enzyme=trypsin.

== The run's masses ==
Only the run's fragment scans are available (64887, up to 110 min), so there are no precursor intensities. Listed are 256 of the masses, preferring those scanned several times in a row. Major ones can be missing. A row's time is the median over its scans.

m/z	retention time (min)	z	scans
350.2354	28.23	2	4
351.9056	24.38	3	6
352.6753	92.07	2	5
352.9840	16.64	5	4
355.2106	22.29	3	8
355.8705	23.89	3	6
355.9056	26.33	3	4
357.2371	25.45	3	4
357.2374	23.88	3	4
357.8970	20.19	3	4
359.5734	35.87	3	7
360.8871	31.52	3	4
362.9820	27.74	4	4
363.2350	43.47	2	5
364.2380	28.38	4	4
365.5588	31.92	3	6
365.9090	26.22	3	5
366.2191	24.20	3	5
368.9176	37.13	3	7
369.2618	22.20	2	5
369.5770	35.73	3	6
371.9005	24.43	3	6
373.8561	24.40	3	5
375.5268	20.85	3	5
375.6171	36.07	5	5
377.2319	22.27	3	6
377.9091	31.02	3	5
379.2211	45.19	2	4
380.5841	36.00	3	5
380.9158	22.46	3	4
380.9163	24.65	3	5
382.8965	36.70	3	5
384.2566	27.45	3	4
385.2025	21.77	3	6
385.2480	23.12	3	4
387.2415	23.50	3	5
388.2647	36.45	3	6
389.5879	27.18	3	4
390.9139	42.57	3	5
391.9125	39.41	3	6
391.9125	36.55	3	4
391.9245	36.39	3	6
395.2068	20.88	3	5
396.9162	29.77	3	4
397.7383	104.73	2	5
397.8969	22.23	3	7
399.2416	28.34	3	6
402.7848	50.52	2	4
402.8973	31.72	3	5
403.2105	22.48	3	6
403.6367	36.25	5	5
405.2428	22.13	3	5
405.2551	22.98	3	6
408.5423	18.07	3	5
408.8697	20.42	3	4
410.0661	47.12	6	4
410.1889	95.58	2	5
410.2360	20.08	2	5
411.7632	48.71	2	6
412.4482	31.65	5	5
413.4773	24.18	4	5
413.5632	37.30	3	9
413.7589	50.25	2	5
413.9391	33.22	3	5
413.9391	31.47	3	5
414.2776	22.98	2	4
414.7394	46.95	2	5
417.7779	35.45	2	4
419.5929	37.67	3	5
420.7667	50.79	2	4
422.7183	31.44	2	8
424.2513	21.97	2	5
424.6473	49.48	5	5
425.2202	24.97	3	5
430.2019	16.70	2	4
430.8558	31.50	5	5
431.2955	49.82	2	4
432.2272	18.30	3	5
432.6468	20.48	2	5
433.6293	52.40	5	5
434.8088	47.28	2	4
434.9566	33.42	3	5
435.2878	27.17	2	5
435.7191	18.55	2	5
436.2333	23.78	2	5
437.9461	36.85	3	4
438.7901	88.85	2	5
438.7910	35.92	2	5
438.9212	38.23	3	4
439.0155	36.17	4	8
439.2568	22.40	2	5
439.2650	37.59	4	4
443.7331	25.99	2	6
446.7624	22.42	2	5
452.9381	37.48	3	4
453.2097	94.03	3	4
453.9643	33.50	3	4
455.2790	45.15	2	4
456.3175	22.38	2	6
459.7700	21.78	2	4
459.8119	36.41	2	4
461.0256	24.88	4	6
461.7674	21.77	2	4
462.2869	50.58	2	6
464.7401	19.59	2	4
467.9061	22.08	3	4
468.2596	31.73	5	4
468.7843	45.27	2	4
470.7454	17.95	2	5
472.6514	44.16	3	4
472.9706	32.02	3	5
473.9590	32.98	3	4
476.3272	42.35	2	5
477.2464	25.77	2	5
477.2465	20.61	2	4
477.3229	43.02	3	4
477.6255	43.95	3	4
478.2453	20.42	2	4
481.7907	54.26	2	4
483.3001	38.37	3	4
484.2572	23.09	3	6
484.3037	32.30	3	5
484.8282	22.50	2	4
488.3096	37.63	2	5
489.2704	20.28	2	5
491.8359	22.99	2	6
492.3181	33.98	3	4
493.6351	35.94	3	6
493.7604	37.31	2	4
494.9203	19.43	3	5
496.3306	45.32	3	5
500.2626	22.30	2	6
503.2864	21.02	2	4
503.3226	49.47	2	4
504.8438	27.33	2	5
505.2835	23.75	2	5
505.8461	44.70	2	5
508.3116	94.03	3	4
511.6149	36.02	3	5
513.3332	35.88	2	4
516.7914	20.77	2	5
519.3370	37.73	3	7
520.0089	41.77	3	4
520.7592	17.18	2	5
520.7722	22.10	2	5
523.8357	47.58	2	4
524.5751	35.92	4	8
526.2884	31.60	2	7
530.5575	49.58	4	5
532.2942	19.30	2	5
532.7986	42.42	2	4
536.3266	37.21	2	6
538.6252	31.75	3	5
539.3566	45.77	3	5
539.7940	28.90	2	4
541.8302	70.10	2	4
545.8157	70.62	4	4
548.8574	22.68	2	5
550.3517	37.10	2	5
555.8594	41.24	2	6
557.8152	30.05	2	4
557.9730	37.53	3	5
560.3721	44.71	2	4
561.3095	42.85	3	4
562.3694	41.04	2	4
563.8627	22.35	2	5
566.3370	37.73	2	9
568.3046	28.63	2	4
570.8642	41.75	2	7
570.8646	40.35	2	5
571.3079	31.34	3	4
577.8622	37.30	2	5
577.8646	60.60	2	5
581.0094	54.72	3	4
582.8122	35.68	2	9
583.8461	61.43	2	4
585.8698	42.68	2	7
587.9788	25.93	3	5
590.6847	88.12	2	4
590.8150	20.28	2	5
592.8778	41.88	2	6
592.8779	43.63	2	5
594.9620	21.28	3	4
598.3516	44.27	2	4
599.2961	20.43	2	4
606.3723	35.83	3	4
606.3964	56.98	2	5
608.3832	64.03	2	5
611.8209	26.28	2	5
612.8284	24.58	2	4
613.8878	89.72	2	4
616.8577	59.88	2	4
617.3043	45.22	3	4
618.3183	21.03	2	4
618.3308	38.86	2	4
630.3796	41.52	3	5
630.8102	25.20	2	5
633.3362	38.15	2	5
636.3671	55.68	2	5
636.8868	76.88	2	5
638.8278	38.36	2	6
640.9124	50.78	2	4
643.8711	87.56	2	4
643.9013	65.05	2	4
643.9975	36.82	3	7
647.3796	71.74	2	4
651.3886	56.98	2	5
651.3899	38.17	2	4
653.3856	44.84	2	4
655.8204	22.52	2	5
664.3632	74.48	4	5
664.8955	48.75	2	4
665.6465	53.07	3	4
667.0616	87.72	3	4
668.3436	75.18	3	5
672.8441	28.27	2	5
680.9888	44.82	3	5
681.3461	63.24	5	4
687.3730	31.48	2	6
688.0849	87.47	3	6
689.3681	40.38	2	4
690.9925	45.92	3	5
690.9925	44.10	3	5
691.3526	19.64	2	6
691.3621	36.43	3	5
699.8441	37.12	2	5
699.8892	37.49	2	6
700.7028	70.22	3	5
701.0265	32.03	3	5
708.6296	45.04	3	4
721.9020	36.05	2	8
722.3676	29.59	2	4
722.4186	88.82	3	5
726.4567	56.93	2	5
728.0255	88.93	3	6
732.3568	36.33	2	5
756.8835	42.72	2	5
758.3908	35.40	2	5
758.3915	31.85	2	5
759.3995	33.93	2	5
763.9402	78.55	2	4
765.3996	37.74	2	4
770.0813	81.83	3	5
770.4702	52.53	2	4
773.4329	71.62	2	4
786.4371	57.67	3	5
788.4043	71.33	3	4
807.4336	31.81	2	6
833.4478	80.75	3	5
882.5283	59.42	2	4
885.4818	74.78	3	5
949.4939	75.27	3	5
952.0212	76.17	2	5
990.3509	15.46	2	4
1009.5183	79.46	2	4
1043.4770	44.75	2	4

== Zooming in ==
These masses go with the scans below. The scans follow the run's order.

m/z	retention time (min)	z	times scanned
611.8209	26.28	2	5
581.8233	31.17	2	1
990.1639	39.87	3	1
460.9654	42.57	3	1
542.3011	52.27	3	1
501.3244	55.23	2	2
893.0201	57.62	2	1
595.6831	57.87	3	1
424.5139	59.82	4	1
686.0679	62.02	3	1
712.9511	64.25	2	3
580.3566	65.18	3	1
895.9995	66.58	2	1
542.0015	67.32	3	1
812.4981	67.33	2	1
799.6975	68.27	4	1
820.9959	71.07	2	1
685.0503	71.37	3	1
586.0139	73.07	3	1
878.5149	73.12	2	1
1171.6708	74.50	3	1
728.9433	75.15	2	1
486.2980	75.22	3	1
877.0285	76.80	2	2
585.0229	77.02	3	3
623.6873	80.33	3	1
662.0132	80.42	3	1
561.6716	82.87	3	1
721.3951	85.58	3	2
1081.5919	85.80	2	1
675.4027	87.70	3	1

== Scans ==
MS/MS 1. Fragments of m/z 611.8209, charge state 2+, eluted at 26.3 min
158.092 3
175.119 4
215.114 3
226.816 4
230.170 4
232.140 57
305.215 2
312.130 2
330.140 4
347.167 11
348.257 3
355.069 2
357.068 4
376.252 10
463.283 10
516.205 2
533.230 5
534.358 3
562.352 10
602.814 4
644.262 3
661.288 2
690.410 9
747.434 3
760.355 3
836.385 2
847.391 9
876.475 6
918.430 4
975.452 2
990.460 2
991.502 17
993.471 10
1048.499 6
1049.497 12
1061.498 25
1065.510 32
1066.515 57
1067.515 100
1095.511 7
Ion assignments: 175.12: y1, 232.14: y2, 347.17: y3, 533.23: y5, 661.29: y6, 760.36: y7, 847.39: y8, 376.25: b1, 463.28: b2, 562.35: b3, 690.41: b4, 747.43: b5, 876.48: b6, 991.50: b7, 158.09: y1-NH3, 215.11: y2-NH3, 330.14: y3-NH3, 516.21: y5-NH3, 644.26: y6-NH3, 348.26: a1, 534.36: a3, 602.81: parent-H2O++, 305.22: whole tag
Possible sequences: {"[+304.2071]-ASVQGEDGR": "99%"}

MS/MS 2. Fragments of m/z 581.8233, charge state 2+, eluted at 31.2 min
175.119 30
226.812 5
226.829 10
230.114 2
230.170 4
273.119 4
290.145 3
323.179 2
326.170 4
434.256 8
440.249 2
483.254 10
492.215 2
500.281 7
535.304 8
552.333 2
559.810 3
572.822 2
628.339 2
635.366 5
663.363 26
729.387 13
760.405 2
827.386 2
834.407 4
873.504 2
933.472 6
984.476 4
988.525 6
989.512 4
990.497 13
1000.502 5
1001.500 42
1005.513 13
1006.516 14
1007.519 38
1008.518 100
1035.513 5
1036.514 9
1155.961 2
Ion assignments: 175.12: y1, 290.15: y2, 500.28: y4, 628.34: y5, 729.39: y6, 434.26: b1, 535.30: b2, 663.36: b3, 873.50: b5, 988.53: b6, 273.12: y2-NH3, 483.25: y4-NH3, 635.37: a3, 572.82: parent-H2O++, 326.17: internal PID, 440.25: internal TQPI
Possible sequences: {"[+304.2071]-ETQPIDR": "99%"}

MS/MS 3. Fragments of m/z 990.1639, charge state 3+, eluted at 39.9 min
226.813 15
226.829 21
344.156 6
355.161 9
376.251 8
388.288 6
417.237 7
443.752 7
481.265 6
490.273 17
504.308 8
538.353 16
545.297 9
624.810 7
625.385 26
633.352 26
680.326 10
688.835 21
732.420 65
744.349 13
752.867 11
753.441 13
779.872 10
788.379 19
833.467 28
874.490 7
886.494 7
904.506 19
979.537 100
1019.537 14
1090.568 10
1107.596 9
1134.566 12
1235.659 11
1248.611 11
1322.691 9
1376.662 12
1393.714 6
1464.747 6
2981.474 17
Ion assignments: 538.35: y2, 625.39: y3, 753.44: y4, 979.54: y6, 490.27: y6++, 1107.60: y7, 1235.66: y9, 1322.69: y10, 1393.71: y11, 1464.75: y12, 376.25: b1, 504.31: b2, 633.35: b3, 732.42: b4, 833.47: b5, 904.51: b6, 1019.54: b7, 1134.57: b8, 1248.61: b9, 1376.66: b10, 481.27: y6-H2O++, 1090.57: y7-NH3, 545.30: y7-H2O++, 886.49: b6-H2O, 344.16: internal SGAQ, 355.16: internal QPE, 874.49: internal PEQSK[+304.2071]
Possible sequences: {"[+304.2071]-AQEVTADN[+0.9840]NQQAASGAQPEQSK[+304.2071]S": "90%", "[+304.2071]-AQEVTADNN[+0.9840]QQAASGAQPEQSK[+304.2071]S": "5%"}
The peaks do not settle the modification site.

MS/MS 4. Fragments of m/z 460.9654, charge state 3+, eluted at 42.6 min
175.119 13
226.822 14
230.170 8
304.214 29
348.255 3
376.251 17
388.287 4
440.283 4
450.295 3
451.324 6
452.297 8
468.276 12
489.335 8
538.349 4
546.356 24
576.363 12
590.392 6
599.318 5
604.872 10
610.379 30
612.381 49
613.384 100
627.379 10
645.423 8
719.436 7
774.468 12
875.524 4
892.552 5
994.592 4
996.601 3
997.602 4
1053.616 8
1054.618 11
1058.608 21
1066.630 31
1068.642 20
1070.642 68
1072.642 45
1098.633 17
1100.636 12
Ion assignments: 175.12: y1, 304.21: y2++, 892.55: y5, 376.25: b1, 489.34: b2, 546.36: b3, 645.42: b4, 774.47: b5, 590.39: y2-NH3, 719.44: y3-NH3, 875.52: y5-NH3, 348.26: a1
Possible sequences: {"[+304.2071]-AIGVEK[+304.2071]R": "70%", "[+304.2071]-ALGVEK[+304.2071]R": "30%"}
I/L variants: identical fragment masses.

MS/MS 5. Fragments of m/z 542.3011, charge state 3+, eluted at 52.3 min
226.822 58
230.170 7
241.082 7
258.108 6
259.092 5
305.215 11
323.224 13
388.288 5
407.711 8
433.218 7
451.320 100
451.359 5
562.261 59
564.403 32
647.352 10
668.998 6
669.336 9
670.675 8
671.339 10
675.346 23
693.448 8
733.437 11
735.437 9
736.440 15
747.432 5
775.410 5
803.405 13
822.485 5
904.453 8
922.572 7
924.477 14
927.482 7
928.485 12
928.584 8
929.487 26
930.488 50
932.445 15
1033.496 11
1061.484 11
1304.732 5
Ion assignments: 451.32: y1, 564.40: y2, 693.45: y3, 822.49: y4, 433.22: b3, 562.26: b4, 675.35: b5, 803.41: b6, 932.45: b7, 1061.48: b8, 647.35: a5, 775.41: a6, 904.45: a7, 1033.50: a8, 241.08: internal EE-H2O, 258.11: internal QE, 259.09: internal EE, 305.22: whole tag
Possible sequences: {"RFEEIQEEIK[+304.2071]": "99%"}

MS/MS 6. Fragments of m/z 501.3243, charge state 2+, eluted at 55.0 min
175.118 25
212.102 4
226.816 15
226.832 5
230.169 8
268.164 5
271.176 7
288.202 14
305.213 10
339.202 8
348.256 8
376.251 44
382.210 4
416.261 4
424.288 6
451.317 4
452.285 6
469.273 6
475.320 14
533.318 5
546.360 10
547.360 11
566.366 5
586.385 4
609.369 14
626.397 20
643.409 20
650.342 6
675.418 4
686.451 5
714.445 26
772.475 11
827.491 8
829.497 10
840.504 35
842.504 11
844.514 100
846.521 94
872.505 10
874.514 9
Ion assignments: 175.12: y1, 288.20: y2, 416.26: y4, 626.40: y6, 376.25: b1, 586.39: b3, 643.41: b4, 714.45: b5, 271.18: y2-NH3, 609.37: y6-NH3, 348.26: a1, 686.45: a5, 268.16: internal PLG, 339.20: internal PLGA, 452.29: internal PLGAL, 305.21: whole tag
Possible sequences: {"[+304.2071]-APLGALR": "75%"}

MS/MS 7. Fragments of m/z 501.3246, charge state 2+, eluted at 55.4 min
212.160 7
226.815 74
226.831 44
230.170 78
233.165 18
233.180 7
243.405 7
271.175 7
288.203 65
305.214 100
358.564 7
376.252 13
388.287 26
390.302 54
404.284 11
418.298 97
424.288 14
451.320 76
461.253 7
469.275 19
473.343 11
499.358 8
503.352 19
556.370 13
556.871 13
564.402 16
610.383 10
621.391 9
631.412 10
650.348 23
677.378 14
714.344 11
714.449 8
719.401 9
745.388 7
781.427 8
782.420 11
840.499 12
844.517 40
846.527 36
Ion assignments: none
Possible sequences: no reliable match

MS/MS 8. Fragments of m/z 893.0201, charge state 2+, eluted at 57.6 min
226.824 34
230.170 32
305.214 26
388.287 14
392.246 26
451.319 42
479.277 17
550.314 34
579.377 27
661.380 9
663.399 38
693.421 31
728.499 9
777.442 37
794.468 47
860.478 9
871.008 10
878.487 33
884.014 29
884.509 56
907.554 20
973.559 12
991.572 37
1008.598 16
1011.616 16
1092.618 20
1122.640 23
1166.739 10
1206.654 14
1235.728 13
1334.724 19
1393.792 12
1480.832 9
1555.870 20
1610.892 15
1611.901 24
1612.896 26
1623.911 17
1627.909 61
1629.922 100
Ion assignments: 451.32: y1, 579.38: y2, 693.42: y3, 794.47: y4, 907.55: y5, 1008.60: y6, 1122.64: y7, 1235.73: y8, 1393.79: y10, 392.25: b1, 479.28: b2, 550.31: b3, 663.40: b4, 777.44: b5, 878.49: b6, 991.57: b7, 1092.62: b8, 1206.65: b9, 1334.72: b10, 860.48: b6-H2O, 973.56: b7-H2O, 884.01: parent-H2O++, 884.51: parent-NH3++, 305.21: whole tag
Possible sequences: {"[+304.2071]-SSALNTLTNQK[+304.2071]": "99%"}

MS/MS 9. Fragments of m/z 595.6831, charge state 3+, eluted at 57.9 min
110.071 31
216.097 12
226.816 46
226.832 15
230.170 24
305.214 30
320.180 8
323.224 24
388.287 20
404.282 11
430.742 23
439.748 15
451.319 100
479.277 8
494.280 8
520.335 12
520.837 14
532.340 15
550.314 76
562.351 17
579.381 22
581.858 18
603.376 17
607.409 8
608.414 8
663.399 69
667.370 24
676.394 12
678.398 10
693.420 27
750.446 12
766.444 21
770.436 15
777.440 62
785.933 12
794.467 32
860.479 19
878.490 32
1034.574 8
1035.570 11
Same neutral mass as scan 8, in a different charge state and at about the same time. Shared peaks include that scan's b3, b4, b5, b6, y1, y2, y3 and y4.
Ion assignments: 451.32: y1, 579.38: y2, 693.42: y3, 794.47: y4, 479.28: b2, 550.31: b3, 663.40: b4, 777.44: b5, 878.49: b6, 562.35: y2-NH3, 676.39: y3-NH3, 860.48: b6-H2O, 216.10: internal NT, 305.21: whole tag
Possible sequences: {"[+304.2071]-SSALNTLTNQK[+304.2071]": "99%"}

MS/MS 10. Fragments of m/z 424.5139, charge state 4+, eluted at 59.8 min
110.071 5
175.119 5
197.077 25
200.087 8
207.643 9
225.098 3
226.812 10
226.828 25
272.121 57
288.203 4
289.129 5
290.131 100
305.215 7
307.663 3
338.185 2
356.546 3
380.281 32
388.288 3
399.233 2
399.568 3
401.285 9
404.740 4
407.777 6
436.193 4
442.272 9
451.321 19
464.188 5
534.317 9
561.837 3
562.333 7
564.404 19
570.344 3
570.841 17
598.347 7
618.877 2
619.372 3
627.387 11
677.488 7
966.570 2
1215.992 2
Ion assignments: 175.12: y1, 288.20: y2, 401.29: y3, 570.84: y9++, 627.39: y10++, 442.27: b1, 534.32: b6++, 356.55: b6+++, 598.35: b7++, 399.23: b7+++, 561.84: y9-H2O++, 562.33: y9-NH3++, 618.88: y10-NH3++, 404.74: b4-NH3++, 110.07: Imm-H, 305.22: whole tag, 399.57: b7+++ iso1
Possible sequences: {"[+304.2071]-HLNRLEQVLIR": "99%"}

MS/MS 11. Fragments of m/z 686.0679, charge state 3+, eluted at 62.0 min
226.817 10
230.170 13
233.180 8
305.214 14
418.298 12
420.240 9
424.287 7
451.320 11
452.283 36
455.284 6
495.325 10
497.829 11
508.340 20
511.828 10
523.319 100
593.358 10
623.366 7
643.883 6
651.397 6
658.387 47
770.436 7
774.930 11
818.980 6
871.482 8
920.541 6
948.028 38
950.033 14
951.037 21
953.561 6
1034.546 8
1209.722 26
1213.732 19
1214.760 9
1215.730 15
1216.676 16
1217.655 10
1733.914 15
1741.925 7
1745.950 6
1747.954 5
Ion assignments: 451.32: y1, 508.34: y2, 623.37: y3, 770.44: y4, 871.48: y5, 1034.55: y6, 818.98: y9++, 420.24: b1, 455.28: b3++, 511.83: b4++, 593.36: b5++, 643.88: b6++, 774.93: b8++, 305.21: whole tag
Possible sequences: {"[+304.2071]-DK[+304.2071]GIYTFDGK[+304.2071]": "99%"}

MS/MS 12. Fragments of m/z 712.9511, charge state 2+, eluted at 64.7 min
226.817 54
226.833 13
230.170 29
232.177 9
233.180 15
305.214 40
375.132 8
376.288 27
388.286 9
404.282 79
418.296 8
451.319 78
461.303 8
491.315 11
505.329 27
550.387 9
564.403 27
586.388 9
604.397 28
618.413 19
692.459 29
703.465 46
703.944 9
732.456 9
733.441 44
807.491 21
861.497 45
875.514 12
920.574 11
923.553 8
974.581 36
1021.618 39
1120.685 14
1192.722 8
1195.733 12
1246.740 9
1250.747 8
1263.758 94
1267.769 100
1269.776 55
Ion assignments: 451.32: y1, 564.40: y2, 807.49: y4, 920.57: y5, 1021.62: y6, 404.28: b1, 505.33: b2, 618.41: b3, 732.46: b4, 861.50: b5, 974.58: b6, 376.29: a1, 703.94: parent-H2O++, 305.21: whole tag
Possible sequences: {"[+304.2071]-VTLNEIK[+304.2071]": "85%"}

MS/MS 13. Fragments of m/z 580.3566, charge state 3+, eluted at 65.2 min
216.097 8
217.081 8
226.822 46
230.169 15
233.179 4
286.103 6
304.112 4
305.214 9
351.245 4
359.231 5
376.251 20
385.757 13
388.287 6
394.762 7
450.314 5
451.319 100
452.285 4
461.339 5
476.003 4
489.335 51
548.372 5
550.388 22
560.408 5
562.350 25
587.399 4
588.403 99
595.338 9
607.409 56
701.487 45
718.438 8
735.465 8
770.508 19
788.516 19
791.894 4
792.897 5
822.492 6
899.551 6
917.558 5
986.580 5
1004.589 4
Ion assignments: 451.32: y1, 550.39: y2, 607.41: y3, 735.47: y4, 822.49: y5, 376.25: b1, 489.34: b2, 588.40: b3, 701.49: b4, 788.52: b5, 917.56: b6, 1004.59: b7, 718.44: y4-NH3, 770.51: b5-H2O, 899.55: b6-H2O, 986.58: b7-H2O, 461.34: a2, 560.41: a3, 216.10: internal SQ, 217.08: internal SE, 286.10: internal SES-H2O, 304.11: internal SES, 305.21: whole tag
Possible sequences: {"[+304.2071]-ALVLSESQGVK[+304.2071]": "99%"}

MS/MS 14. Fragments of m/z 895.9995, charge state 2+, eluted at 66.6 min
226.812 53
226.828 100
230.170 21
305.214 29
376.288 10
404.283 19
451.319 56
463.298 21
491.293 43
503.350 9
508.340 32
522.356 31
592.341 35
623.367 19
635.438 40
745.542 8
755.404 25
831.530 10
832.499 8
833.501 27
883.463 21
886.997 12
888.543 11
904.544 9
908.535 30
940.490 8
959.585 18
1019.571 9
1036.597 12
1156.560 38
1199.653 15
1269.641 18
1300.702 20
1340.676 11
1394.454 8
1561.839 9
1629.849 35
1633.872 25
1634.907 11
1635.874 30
Ion assignments: 451.32: y1, 522.36: y2, 635.44: y3, 908.54: y6, 1036.60: y7, 1199.65: y8, 1300.70: y9, 491.29: b1, 592.34: b2, 755.40: b3, 883.46: b4, 940.49: b5, 1156.56: b7, 1269.64: b8, 1340.68: b9, 833.50: y5-H2O, 1019.57: y7-NH3, 463.30: a1, 887.00: parent-H2O++, 305.21: whole tag
Possible sequences: {"[+304.2071]-WTYQGTDLAK[+304.2071]": "99%"}
Likely also present: [+304.2071]-VVNTLGAPIDGK[+304.2071] [z=2] - 503.35: b2, 508.34: y2, 623.37: y3, 831.53: b5, 888.54: b6, 904.54: y6, 959.59: b7

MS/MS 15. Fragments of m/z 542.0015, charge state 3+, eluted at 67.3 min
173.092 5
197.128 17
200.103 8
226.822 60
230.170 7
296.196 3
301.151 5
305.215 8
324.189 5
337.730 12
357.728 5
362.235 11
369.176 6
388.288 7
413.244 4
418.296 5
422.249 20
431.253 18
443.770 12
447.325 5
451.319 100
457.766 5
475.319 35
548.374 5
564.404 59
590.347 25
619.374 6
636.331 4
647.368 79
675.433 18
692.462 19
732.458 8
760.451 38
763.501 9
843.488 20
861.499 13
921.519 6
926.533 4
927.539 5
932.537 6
Ion assignments: 451.32: y1, 564.40: y2, 692.46: y3, 763.50: y4, 362.24: b1, 475.32: b2, 590.35: b3, 647.37: b4, 760.45: b5, 861.50: b6, 932.54: b7, 675.43: y3-NH3, 843.49: b6-H2O, 447.33: a2, 619.37: a4, 732.46: a5, 173.09: internal TA, 200.10: internal AQ, 301.15: internal TAQ, 305.22: whole tag
Possible sequences: {"[+304.2071]-GIDGLTAQLK[+304.2071]": "99%"}

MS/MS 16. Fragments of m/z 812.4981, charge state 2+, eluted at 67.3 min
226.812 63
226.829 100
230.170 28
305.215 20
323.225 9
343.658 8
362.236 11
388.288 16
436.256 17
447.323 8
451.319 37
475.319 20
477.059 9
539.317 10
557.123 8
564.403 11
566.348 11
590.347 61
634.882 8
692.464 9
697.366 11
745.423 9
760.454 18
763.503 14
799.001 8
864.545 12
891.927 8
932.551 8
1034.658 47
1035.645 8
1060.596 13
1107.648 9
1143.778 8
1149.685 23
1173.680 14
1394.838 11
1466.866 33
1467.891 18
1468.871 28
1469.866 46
The same neutral mass as scan 15, in a different charge state and at about the same time. Recurring here: that scan's b2, b3, b5, b7, y1, y2, y3 and y4.
Ion assignments: 451.32: y1, 564.40: y2, 692.46: y3, 763.50: y4, 864.55: y5, 1034.66: y7, 1149.69: y8, 362.24: b1, 475.32: b2, 590.35: b3, 760.45: b5, 932.55: b7, 1060.60: b8, 1173.68: b9, 566.35: y8-H2O++, 447.32: a2, 305.22: whole tag
Possible sequences: {"[+304.2071]-GIDGLTAQLK[+304.2071]": "99%"}

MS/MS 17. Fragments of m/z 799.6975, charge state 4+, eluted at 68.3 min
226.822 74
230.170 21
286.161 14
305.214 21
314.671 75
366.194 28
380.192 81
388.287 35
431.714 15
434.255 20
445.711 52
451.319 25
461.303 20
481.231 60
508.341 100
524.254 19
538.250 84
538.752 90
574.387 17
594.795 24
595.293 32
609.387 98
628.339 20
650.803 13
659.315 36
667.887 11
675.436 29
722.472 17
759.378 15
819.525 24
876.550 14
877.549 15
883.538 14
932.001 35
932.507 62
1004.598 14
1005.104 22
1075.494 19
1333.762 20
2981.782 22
Ion assignments: 451.32: y1, 508.34: y2, 609.39: y3, 722.47: y4, 819.53: y5, 876.55: y6, 1333.76: y11, 883.54: y12++, 1004.60: y14++, 434.26: b1, 286.16: b2++, 628.34: b3, 314.67: b3++, 759.38: b4, 380.19: b4++, 445.71: b5++, 481.23: b6++, 1075.49: b7, 538.25: b7++, 594.80: b8++, 659.32: b9++, 932.00: b11++, 650.80: b9-NH3++, 675.44: internal EIK[+304.2071], 305.21: whole tag, 538.75: b7++ iso1, 595.29: b8++ iso1, 877.55: y6 iso1, 932.51: b11++ iso1, 1005.10: y14++ iso1
Possible sequences: {"[+304.2071]-EHGMMANIEIK[+304.2071]PTTGTGPLTGK[+304.2071]": "99%"}

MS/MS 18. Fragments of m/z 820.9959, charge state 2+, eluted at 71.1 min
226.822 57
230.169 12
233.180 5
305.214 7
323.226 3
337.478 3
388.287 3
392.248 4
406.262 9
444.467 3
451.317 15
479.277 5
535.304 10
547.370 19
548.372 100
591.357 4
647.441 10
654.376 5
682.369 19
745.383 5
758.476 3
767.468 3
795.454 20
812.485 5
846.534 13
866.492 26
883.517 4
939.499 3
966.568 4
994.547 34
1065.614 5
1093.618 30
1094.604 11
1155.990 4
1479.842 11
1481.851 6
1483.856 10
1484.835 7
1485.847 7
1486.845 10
Ion assignments: 451.32: y1, 548.37: y2, 647.44: y3, 846.53: y5, 406.26: b1, 535.30: b2, 682.37: b3, 795.45: b4, 866.49: b5, 994.55: b6, 1093.62: b7, 758.48: y4-NH3, 654.38: a3, 812.49: parent-NH3++, 305.21: whole tag
Possible sequences: {"[+304.2071]-TEFLAQVPK[+304.2071]": "99%"}

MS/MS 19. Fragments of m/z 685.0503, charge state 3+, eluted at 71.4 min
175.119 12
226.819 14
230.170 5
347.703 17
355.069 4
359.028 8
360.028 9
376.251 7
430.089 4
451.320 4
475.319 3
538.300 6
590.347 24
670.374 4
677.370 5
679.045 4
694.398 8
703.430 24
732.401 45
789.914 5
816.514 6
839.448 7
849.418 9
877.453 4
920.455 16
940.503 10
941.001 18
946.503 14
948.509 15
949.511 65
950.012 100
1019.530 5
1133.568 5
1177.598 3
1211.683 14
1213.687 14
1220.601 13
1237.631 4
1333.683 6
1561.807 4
Ion assignments: 175.12: y1, 538.30: y4, 694.40: y5, 347.70: y5++, 1237.63: y11, 732.40: y13++, 789.91: y14++, 839.45: y15++, 376.25: b1, 475.32: b2, 590.35: b3, 703.43: b4, 816.51: b5, 677.37: y5-NH3, 849.42: y7-NH3, 920.46: y8-NH3, 1019.53: y9-NH3, 1133.57: y10-NH3, 1220.60: y11-NH3, 1333.68: y12-NH3, 1561.81: y14-NH3, 679.05: parent-H2O+++
Possible sequences: {"[+304.2071]-AVDLISNVAGDRVTYR": "99%"}

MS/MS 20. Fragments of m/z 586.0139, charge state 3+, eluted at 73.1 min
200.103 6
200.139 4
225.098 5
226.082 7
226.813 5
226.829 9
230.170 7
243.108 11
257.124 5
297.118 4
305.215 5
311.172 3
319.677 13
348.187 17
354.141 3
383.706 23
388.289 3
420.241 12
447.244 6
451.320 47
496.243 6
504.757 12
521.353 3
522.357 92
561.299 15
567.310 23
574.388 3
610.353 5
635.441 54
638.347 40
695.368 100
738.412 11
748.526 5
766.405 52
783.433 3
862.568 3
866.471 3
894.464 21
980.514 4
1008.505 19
Ion assignments: 451.32: y1, 522.36: y2, 635.44: y3, 748.53: y4, 862.57: y5, 420.24: b1, 567.31: b2, 638.35: b3, 695.37: b4, 766.41: b5, 894.46: b6, 1008.51: b7, 610.35: a3, 738.41: a5, 866.47: a6, 980.51: a7, 200.10: internal AQ, 243.11: internal QN, 257.12: internal GAQ, 305.22: whole tag
Possible sequences: {"[+304.2071]-DFAGAQNLLAK[+304.2071]": "99%"}

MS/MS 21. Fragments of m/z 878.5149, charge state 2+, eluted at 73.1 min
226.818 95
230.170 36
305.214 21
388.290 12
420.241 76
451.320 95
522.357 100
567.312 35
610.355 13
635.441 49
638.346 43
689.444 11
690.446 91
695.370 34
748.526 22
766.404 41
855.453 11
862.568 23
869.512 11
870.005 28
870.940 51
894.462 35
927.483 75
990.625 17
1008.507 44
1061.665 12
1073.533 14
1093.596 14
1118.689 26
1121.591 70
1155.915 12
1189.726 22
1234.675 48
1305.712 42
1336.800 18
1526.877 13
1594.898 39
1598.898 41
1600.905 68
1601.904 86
Same neutral mass as scan 20, in a different charge state and at about the same time. Shared peaks include scan 20's b5, b6, b7, y1, y2, y3, y4 and y5.
Ion assignments: 451.32: y1, 522.36: y2, 635.44: y3, 748.53: y4, 862.57: y5, 990.63: y6, 1061.67: y7, 1118.69: y8, 1189.73: y9, 1336.80: y10, 420.24: b1, 567.31: b2, 638.35: b3, 695.37: b4, 766.40: b5, 894.46: b6, 1008.51: b7, 1121.59: b8, 1234.68: b9, 1305.71: b10, 610.36: a3, 1093.60: a8, 869.51: parent-H2O++, 870.01: parent-NH3++, 305.21: whole tag
Possible sequences: {"[+304.2071]-DFAGAQNLLAK[+304.2071]": "99%"}

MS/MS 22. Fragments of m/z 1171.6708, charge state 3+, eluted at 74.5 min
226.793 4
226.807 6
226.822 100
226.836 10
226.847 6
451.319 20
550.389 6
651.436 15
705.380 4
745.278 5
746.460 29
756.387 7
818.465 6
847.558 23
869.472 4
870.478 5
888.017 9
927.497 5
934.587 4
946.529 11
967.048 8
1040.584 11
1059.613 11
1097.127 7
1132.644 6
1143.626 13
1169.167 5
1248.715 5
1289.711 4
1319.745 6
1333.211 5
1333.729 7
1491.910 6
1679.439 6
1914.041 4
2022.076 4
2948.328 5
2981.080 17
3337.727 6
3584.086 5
Ion assignments: 451.32: y1, 550.39: y2, 651.44: y3, 847.56: y5, 934.59: y6, 1248.72: y9, 1319.75: y10, 705.38: b4, 818.47: b5, 946.53: b6, 1059.61: b7, 1491.91: b8, 746.46: b8++, 888.02: b11++, 967.05: b13++, 1040.58: b14++, 1097.13: b15++, 1132.64: b16++, 1289.71: b19++, 1333.21: b20++
Possible sequences: {"[+304.2071]-GSQQLQLK[+304.2071]PGESAFIAANESPVTVK[+304.2071] picked at isotope +1": "99%"}

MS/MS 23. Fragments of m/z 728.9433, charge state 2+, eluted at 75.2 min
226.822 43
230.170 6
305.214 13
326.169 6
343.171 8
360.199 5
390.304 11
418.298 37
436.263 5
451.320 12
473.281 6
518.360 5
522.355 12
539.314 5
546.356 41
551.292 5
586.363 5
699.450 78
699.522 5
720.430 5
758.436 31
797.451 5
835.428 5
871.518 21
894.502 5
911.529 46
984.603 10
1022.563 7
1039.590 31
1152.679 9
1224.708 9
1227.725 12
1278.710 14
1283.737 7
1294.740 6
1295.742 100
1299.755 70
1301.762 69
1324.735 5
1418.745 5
Ion assignments: 360.20: y3, 473.28: y4, 586.36: y5, 699.45: y6, 911.53: y8, 1039.59: y9, 418.30: b1, 546.36: b2, 758.44: b4, 871.52: b5, 984.60: b6, 343.17: y3-NH3, 797.45: y7-NH3, 894.50: y8-NH3, 1022.56: y9-NH3, 390.30: a1, 518.36: a2, 720.43: parent-NH3++, 326.17: internal PDL, 305.21: whole tag
Possible sequences: {"[+304.2071]-LQPDLILNAR": "95%"}

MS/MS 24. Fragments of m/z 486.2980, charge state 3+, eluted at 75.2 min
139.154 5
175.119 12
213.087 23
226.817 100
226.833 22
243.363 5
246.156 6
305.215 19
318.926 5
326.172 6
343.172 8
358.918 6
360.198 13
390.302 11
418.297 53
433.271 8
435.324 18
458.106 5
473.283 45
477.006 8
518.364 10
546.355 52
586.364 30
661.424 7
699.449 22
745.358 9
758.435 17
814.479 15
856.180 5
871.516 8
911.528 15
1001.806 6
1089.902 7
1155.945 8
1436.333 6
Same neutral mass as scan 23, in a different charge state and at about the same time. The peaks in common include that scan's b2, b4, b5, y3, y4, y5, y6 and y8.
Ion assignments: 175.12: y1, 246.16: y2, 360.20: y3, 473.28: y4, 586.36: y5, 699.45: y6, 814.48: y7, 911.53: y8, 418.30: b1, 546.36: b2, 758.44: b4, 871.52: b5, 343.17: y3-NH3, 390.30: a1, 518.36: a2, 213.09: internal PD, 326.17: internal PDL, 305.22: whole tag
Possible sequences: {"[+304.2071]-LQPDLILNAR": "95%"}

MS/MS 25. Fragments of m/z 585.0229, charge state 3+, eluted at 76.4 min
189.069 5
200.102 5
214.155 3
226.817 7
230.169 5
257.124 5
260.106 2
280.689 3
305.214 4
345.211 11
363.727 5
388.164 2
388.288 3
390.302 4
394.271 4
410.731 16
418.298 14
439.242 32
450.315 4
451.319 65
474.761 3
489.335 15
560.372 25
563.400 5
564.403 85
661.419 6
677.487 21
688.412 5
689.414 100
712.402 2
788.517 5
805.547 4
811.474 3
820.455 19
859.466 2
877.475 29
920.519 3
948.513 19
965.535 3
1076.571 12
Ion assignments: 451.32: y1, 564.40: y2, 677.49: y3, 805.55: y4, 418.30: b1, 489.34: b2, 560.37: b3, 689.41: b4, 820.46: b5, 877.48: b6, 948.51: b7, 1076.57: b8, 788.52: y4-NH3, 859.47: b6-H2O, 390.30: a1, 661.42: a4, 920.52: a7, 189.07: internal MG, 200.10: internal AQ, 257.12: internal GAQ, 260.11: internal MGA, 388.16: internal MGAQ, 305.21: whole tag
Possible sequences: {"[+304.2071]-IAAEMGAQIIK[+304.2071]": "99%"}

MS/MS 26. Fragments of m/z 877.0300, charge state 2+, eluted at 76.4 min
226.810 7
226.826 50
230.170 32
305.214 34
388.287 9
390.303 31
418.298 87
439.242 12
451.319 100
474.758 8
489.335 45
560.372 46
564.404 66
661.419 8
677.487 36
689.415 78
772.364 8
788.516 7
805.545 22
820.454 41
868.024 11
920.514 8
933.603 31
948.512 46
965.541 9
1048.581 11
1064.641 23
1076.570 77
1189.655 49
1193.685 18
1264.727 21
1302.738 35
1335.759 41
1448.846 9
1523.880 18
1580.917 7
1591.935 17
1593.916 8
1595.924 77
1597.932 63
Same neutral mass as scan 25, at another charge and at about the same time. Recurring here: scan 25's b4, b5, b7, b8, y1, y2, y3 and y4.
Ion assignments: 451.32: y1, 564.40: y2, 677.49: y3, 805.55: y4, 933.60: y6, 1064.64: y7, 1193.69: y8, 1264.73: y9, 1335.76: y10, 418.30: b1, 489.34: b2, 560.37: b3, 689.42: b4, 820.45: b5, 948.51: b7, 1076.57: b8, 1189.66: b9, 1302.74: b10, 788.52: y4-NH3, 390.30: a1, 661.42: a4, 920.51: a7, 1048.58: a8, 868.02: parent-H2O++, 305.21: whole tag
Possible sequences: {"[+304.2071]-IAAEMGAQIIK[+304.2071]": "99%"}

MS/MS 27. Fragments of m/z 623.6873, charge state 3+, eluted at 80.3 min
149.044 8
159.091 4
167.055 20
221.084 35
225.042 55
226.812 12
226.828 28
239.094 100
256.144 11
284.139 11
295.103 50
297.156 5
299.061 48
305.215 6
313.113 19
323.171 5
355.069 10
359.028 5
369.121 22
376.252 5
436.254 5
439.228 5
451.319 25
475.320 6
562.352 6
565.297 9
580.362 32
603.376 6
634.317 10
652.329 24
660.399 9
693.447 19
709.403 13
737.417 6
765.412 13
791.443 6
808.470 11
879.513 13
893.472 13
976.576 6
Ion assignments: 451.32: y1, 580.36: y2, 693.45: y3, 976.58: y5, 436.25: b1, 565.30: b2, 652.33: b3, 765.41: b4, 893.47: b5, 562.35: y2-H2O, 634.32: b3-H2O, 737.42: a4, 159.09: Imm-W, 305.22: whole tag
Possible sequences: {"[+304.2071]-MESIQPWIEK[+304.2071]": "99%"}

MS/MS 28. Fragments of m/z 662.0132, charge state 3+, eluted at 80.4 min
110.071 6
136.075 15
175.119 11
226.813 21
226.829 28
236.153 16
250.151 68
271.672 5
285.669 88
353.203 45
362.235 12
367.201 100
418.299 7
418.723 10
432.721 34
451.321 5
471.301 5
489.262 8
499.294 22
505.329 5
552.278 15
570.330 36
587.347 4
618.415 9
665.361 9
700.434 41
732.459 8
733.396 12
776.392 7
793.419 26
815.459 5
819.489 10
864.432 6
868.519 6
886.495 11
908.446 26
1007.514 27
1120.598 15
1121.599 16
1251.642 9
Ion assignments: 175.12: y1, 552.28: y4, 665.36: y5, 793.42: y6, 908.45: y7, 1007.51: y8, 1120.60: y9, 1251.64: y10, 362.24: b1, 499.29: b2, 250.15: b2++, 570.33: b3, 285.67: b3++, 733.40: b4, 367.20: b4++, 864.43: b5, 432.72: b5++, 489.26: b6++, 776.39: y6-NH3, 471.30: a2, 110.07: Imm-H, 136.08: Imm-Y, 1121.60: y9 iso1
Possible sequences: {"[+304.2071]-GHAYMLVDQIFTER": "99%"}
Likely also present: [+304.2071]-ISINSPALADPTLITR [z=3] - 505.33: b2, 618.42: b3, 700.43: y6, 732.46: b4, 815.46: y7, 819.49: b5, 886.50: y8

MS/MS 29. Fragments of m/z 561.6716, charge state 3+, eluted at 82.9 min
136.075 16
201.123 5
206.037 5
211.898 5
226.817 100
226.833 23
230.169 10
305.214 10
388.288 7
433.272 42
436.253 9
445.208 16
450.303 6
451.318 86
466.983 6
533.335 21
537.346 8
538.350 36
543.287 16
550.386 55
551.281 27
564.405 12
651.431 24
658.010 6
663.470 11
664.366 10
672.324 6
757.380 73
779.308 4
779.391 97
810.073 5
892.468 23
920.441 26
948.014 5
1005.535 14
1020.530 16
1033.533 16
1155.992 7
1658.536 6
Ion assignments: 451.32: y1, 550.39: y2, 663.47: y3, 436.25: b1, 551.28: b2, 664.37: b3, 779.39: b4, 892.47: b5, 1020.53: b6, 305.21: whole tag
Possible sequences: {"[+304.2071]-MDLDLQIVK[+304.2071]": "99%"}

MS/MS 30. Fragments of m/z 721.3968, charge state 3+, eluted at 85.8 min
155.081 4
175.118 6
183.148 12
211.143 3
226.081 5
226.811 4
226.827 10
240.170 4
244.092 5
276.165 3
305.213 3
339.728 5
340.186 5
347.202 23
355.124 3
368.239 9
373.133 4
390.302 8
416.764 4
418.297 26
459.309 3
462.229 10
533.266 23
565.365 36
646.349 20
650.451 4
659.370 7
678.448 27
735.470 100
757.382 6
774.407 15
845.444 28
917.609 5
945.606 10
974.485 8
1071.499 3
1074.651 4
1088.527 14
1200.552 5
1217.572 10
Ion assignments: 175.12: y1, 276.17: y2, 347.20: y3, 462.23: y4, 533.27: y5, 646.35: y6, 774.41: y7, 845.44: y8, 974.49: y9, 1088.53: y10, 1217.57: y11, 418.30: b1, 565.37: b2, 678.45: b3, 735.47: b4, 945.61: b6, 1074.65: b7, 757.38: y7-NH3, 1071.50: y10-NH3, 1200.55: y11-NH3, 390.30: a1, 650.45: a3, 917.61: a6, 155.08: internal GP, 183.15: internal PI-CO, 211.14: internal PI, 226.08: internal EN-H2O, 244.09: internal EN, 340.19: internal PIE, 355.12: internal ENE-H2O, 373.13: internal ENE, 305.21: whole tag
Possible sequences: {"[+304.2071]-IFLGPIENEAQLADATR": "99%"}

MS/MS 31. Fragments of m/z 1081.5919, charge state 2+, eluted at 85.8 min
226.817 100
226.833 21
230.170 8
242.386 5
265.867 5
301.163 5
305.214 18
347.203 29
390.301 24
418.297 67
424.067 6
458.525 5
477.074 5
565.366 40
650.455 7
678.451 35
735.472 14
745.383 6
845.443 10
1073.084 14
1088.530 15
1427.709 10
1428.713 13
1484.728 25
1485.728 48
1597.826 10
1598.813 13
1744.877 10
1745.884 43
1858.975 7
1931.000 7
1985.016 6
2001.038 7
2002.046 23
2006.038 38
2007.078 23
Ion assignments: 347.20: y3, 845.44: y8, 1088.53: y10, 1427.71: y13, 1484.73: y14, 1597.83: y15, 1744.88: y16, 418.30: b1, 565.37: b2, 678.45: b3, 735.47: b4, 390.30: a1, 650.46: a3, 1073.08: parent-NH3++, 305.21: whole tag, 1428.71: y13 iso1
Possible sequences: {"[+304.2071]-IFLGPIENEAQLADATR": "45%"}

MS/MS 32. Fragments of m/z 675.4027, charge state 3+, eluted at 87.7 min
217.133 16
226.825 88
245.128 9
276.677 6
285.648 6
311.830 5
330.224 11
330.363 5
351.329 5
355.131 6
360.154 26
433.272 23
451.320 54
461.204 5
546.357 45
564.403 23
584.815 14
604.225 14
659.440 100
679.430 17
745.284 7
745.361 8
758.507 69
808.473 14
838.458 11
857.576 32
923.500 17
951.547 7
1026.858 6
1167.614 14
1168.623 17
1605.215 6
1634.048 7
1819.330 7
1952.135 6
Ion assignments: 451.32: y1, 564.40: y2, 679.43: y3, 808.47: y4, 923.50: y5, 1167.61: y7, 433.27: b1, 546.36: b2, 659.44: b3, 758.51: b4, 857.58: b5, 217.13: internal PF-CO, 245.13: internal PF, 360.15: internal PFD, 604.23: internal PFDED, 1168.62: y7 iso1
Possible sequences: {"[+304.2071]-QLLVVPFDEDLK[+304.2071]": "99%"}

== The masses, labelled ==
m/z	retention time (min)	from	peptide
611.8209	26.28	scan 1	[+304.2071]-ASVQGEDGR
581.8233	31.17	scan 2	[+304.2071]-ETQPIDR
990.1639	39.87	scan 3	[+304.2071]-AQEVTADN[+0.9840]NQQAASGAQPEQSK[+304.2071]S (site uncertain)
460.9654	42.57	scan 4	[+304.2071]-AIGVEK[+304.2071]R (I or L uncertain)
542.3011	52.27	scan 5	RFEEIQEEIK[+304.2071]
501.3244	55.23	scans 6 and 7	[+304.2071]-APLGALR (uncertain)
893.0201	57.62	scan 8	[+304.2071]-SSALNTLTNQK[+304.2071]
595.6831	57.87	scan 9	[+304.2071]-SSALNTLTNQK[+304.2071]
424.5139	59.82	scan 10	[+304.2071]-HLNRLEQVLIR
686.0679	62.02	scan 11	[+304.2071]-DK[+304.2071]GIYTFDGK[+304.2071]
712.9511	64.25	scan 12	[+304.2071]-VTLNEIK[+304.2071]
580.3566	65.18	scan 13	[+304.2071]-ALVLSESQGVK[+304.2071]
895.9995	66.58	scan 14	[+304.2071]-WTYQGTDLAK[+304.2071]
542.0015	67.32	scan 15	[+304.2071]-GIDGLTAQLK[+304.2071]
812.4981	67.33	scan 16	[+304.2071]-GIDGLTAQLK[+304.2071]
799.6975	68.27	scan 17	[+304.2071]-EHGMMANIEIK[+304.2071]PTTGTGPLTGK[+304.2071]
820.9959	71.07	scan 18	[+304.2071]-TEFLAQVPK[+304.2071]
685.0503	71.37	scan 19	[+304.2071]-AVDLISNVAGDRVTYR
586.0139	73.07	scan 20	[+304.2071]-DFAGAQNLLAK[+304.2071]
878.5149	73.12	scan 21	[+304.2071]-DFAGAQNLLAK[+304.2071]
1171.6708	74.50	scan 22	[+304.2071]-GSQQLQLK[+304.2071]PGESAFIAANESPVTVK[+304.2071] picked at isotope +1
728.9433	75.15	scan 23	[+304.2071]-LQPDLILNAR
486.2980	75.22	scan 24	[+304.2071]-LQPDLILNAR
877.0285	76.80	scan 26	[+304.2071]-IAAEMGAQIIK[+304.2071]
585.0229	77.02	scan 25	[+304.2071]-IAAEMGAQIIK[+304.2071]
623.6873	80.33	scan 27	[+304.2071]-MESIQPWIEK[+304.2071]
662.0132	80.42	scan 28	[+304.2071]-GHAYMLVDQIFTER
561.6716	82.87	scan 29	[+304.2071]-MDLDLQIVK[+304.2071]
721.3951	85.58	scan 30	[+304.2071]-IFLGPIENEAQLADATR
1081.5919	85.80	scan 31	[+304.2071]-IFLGPIENEAQLADATR (only a guess)
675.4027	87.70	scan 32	[+304.2071]-QLLVVPFDEDLK[+304.2071]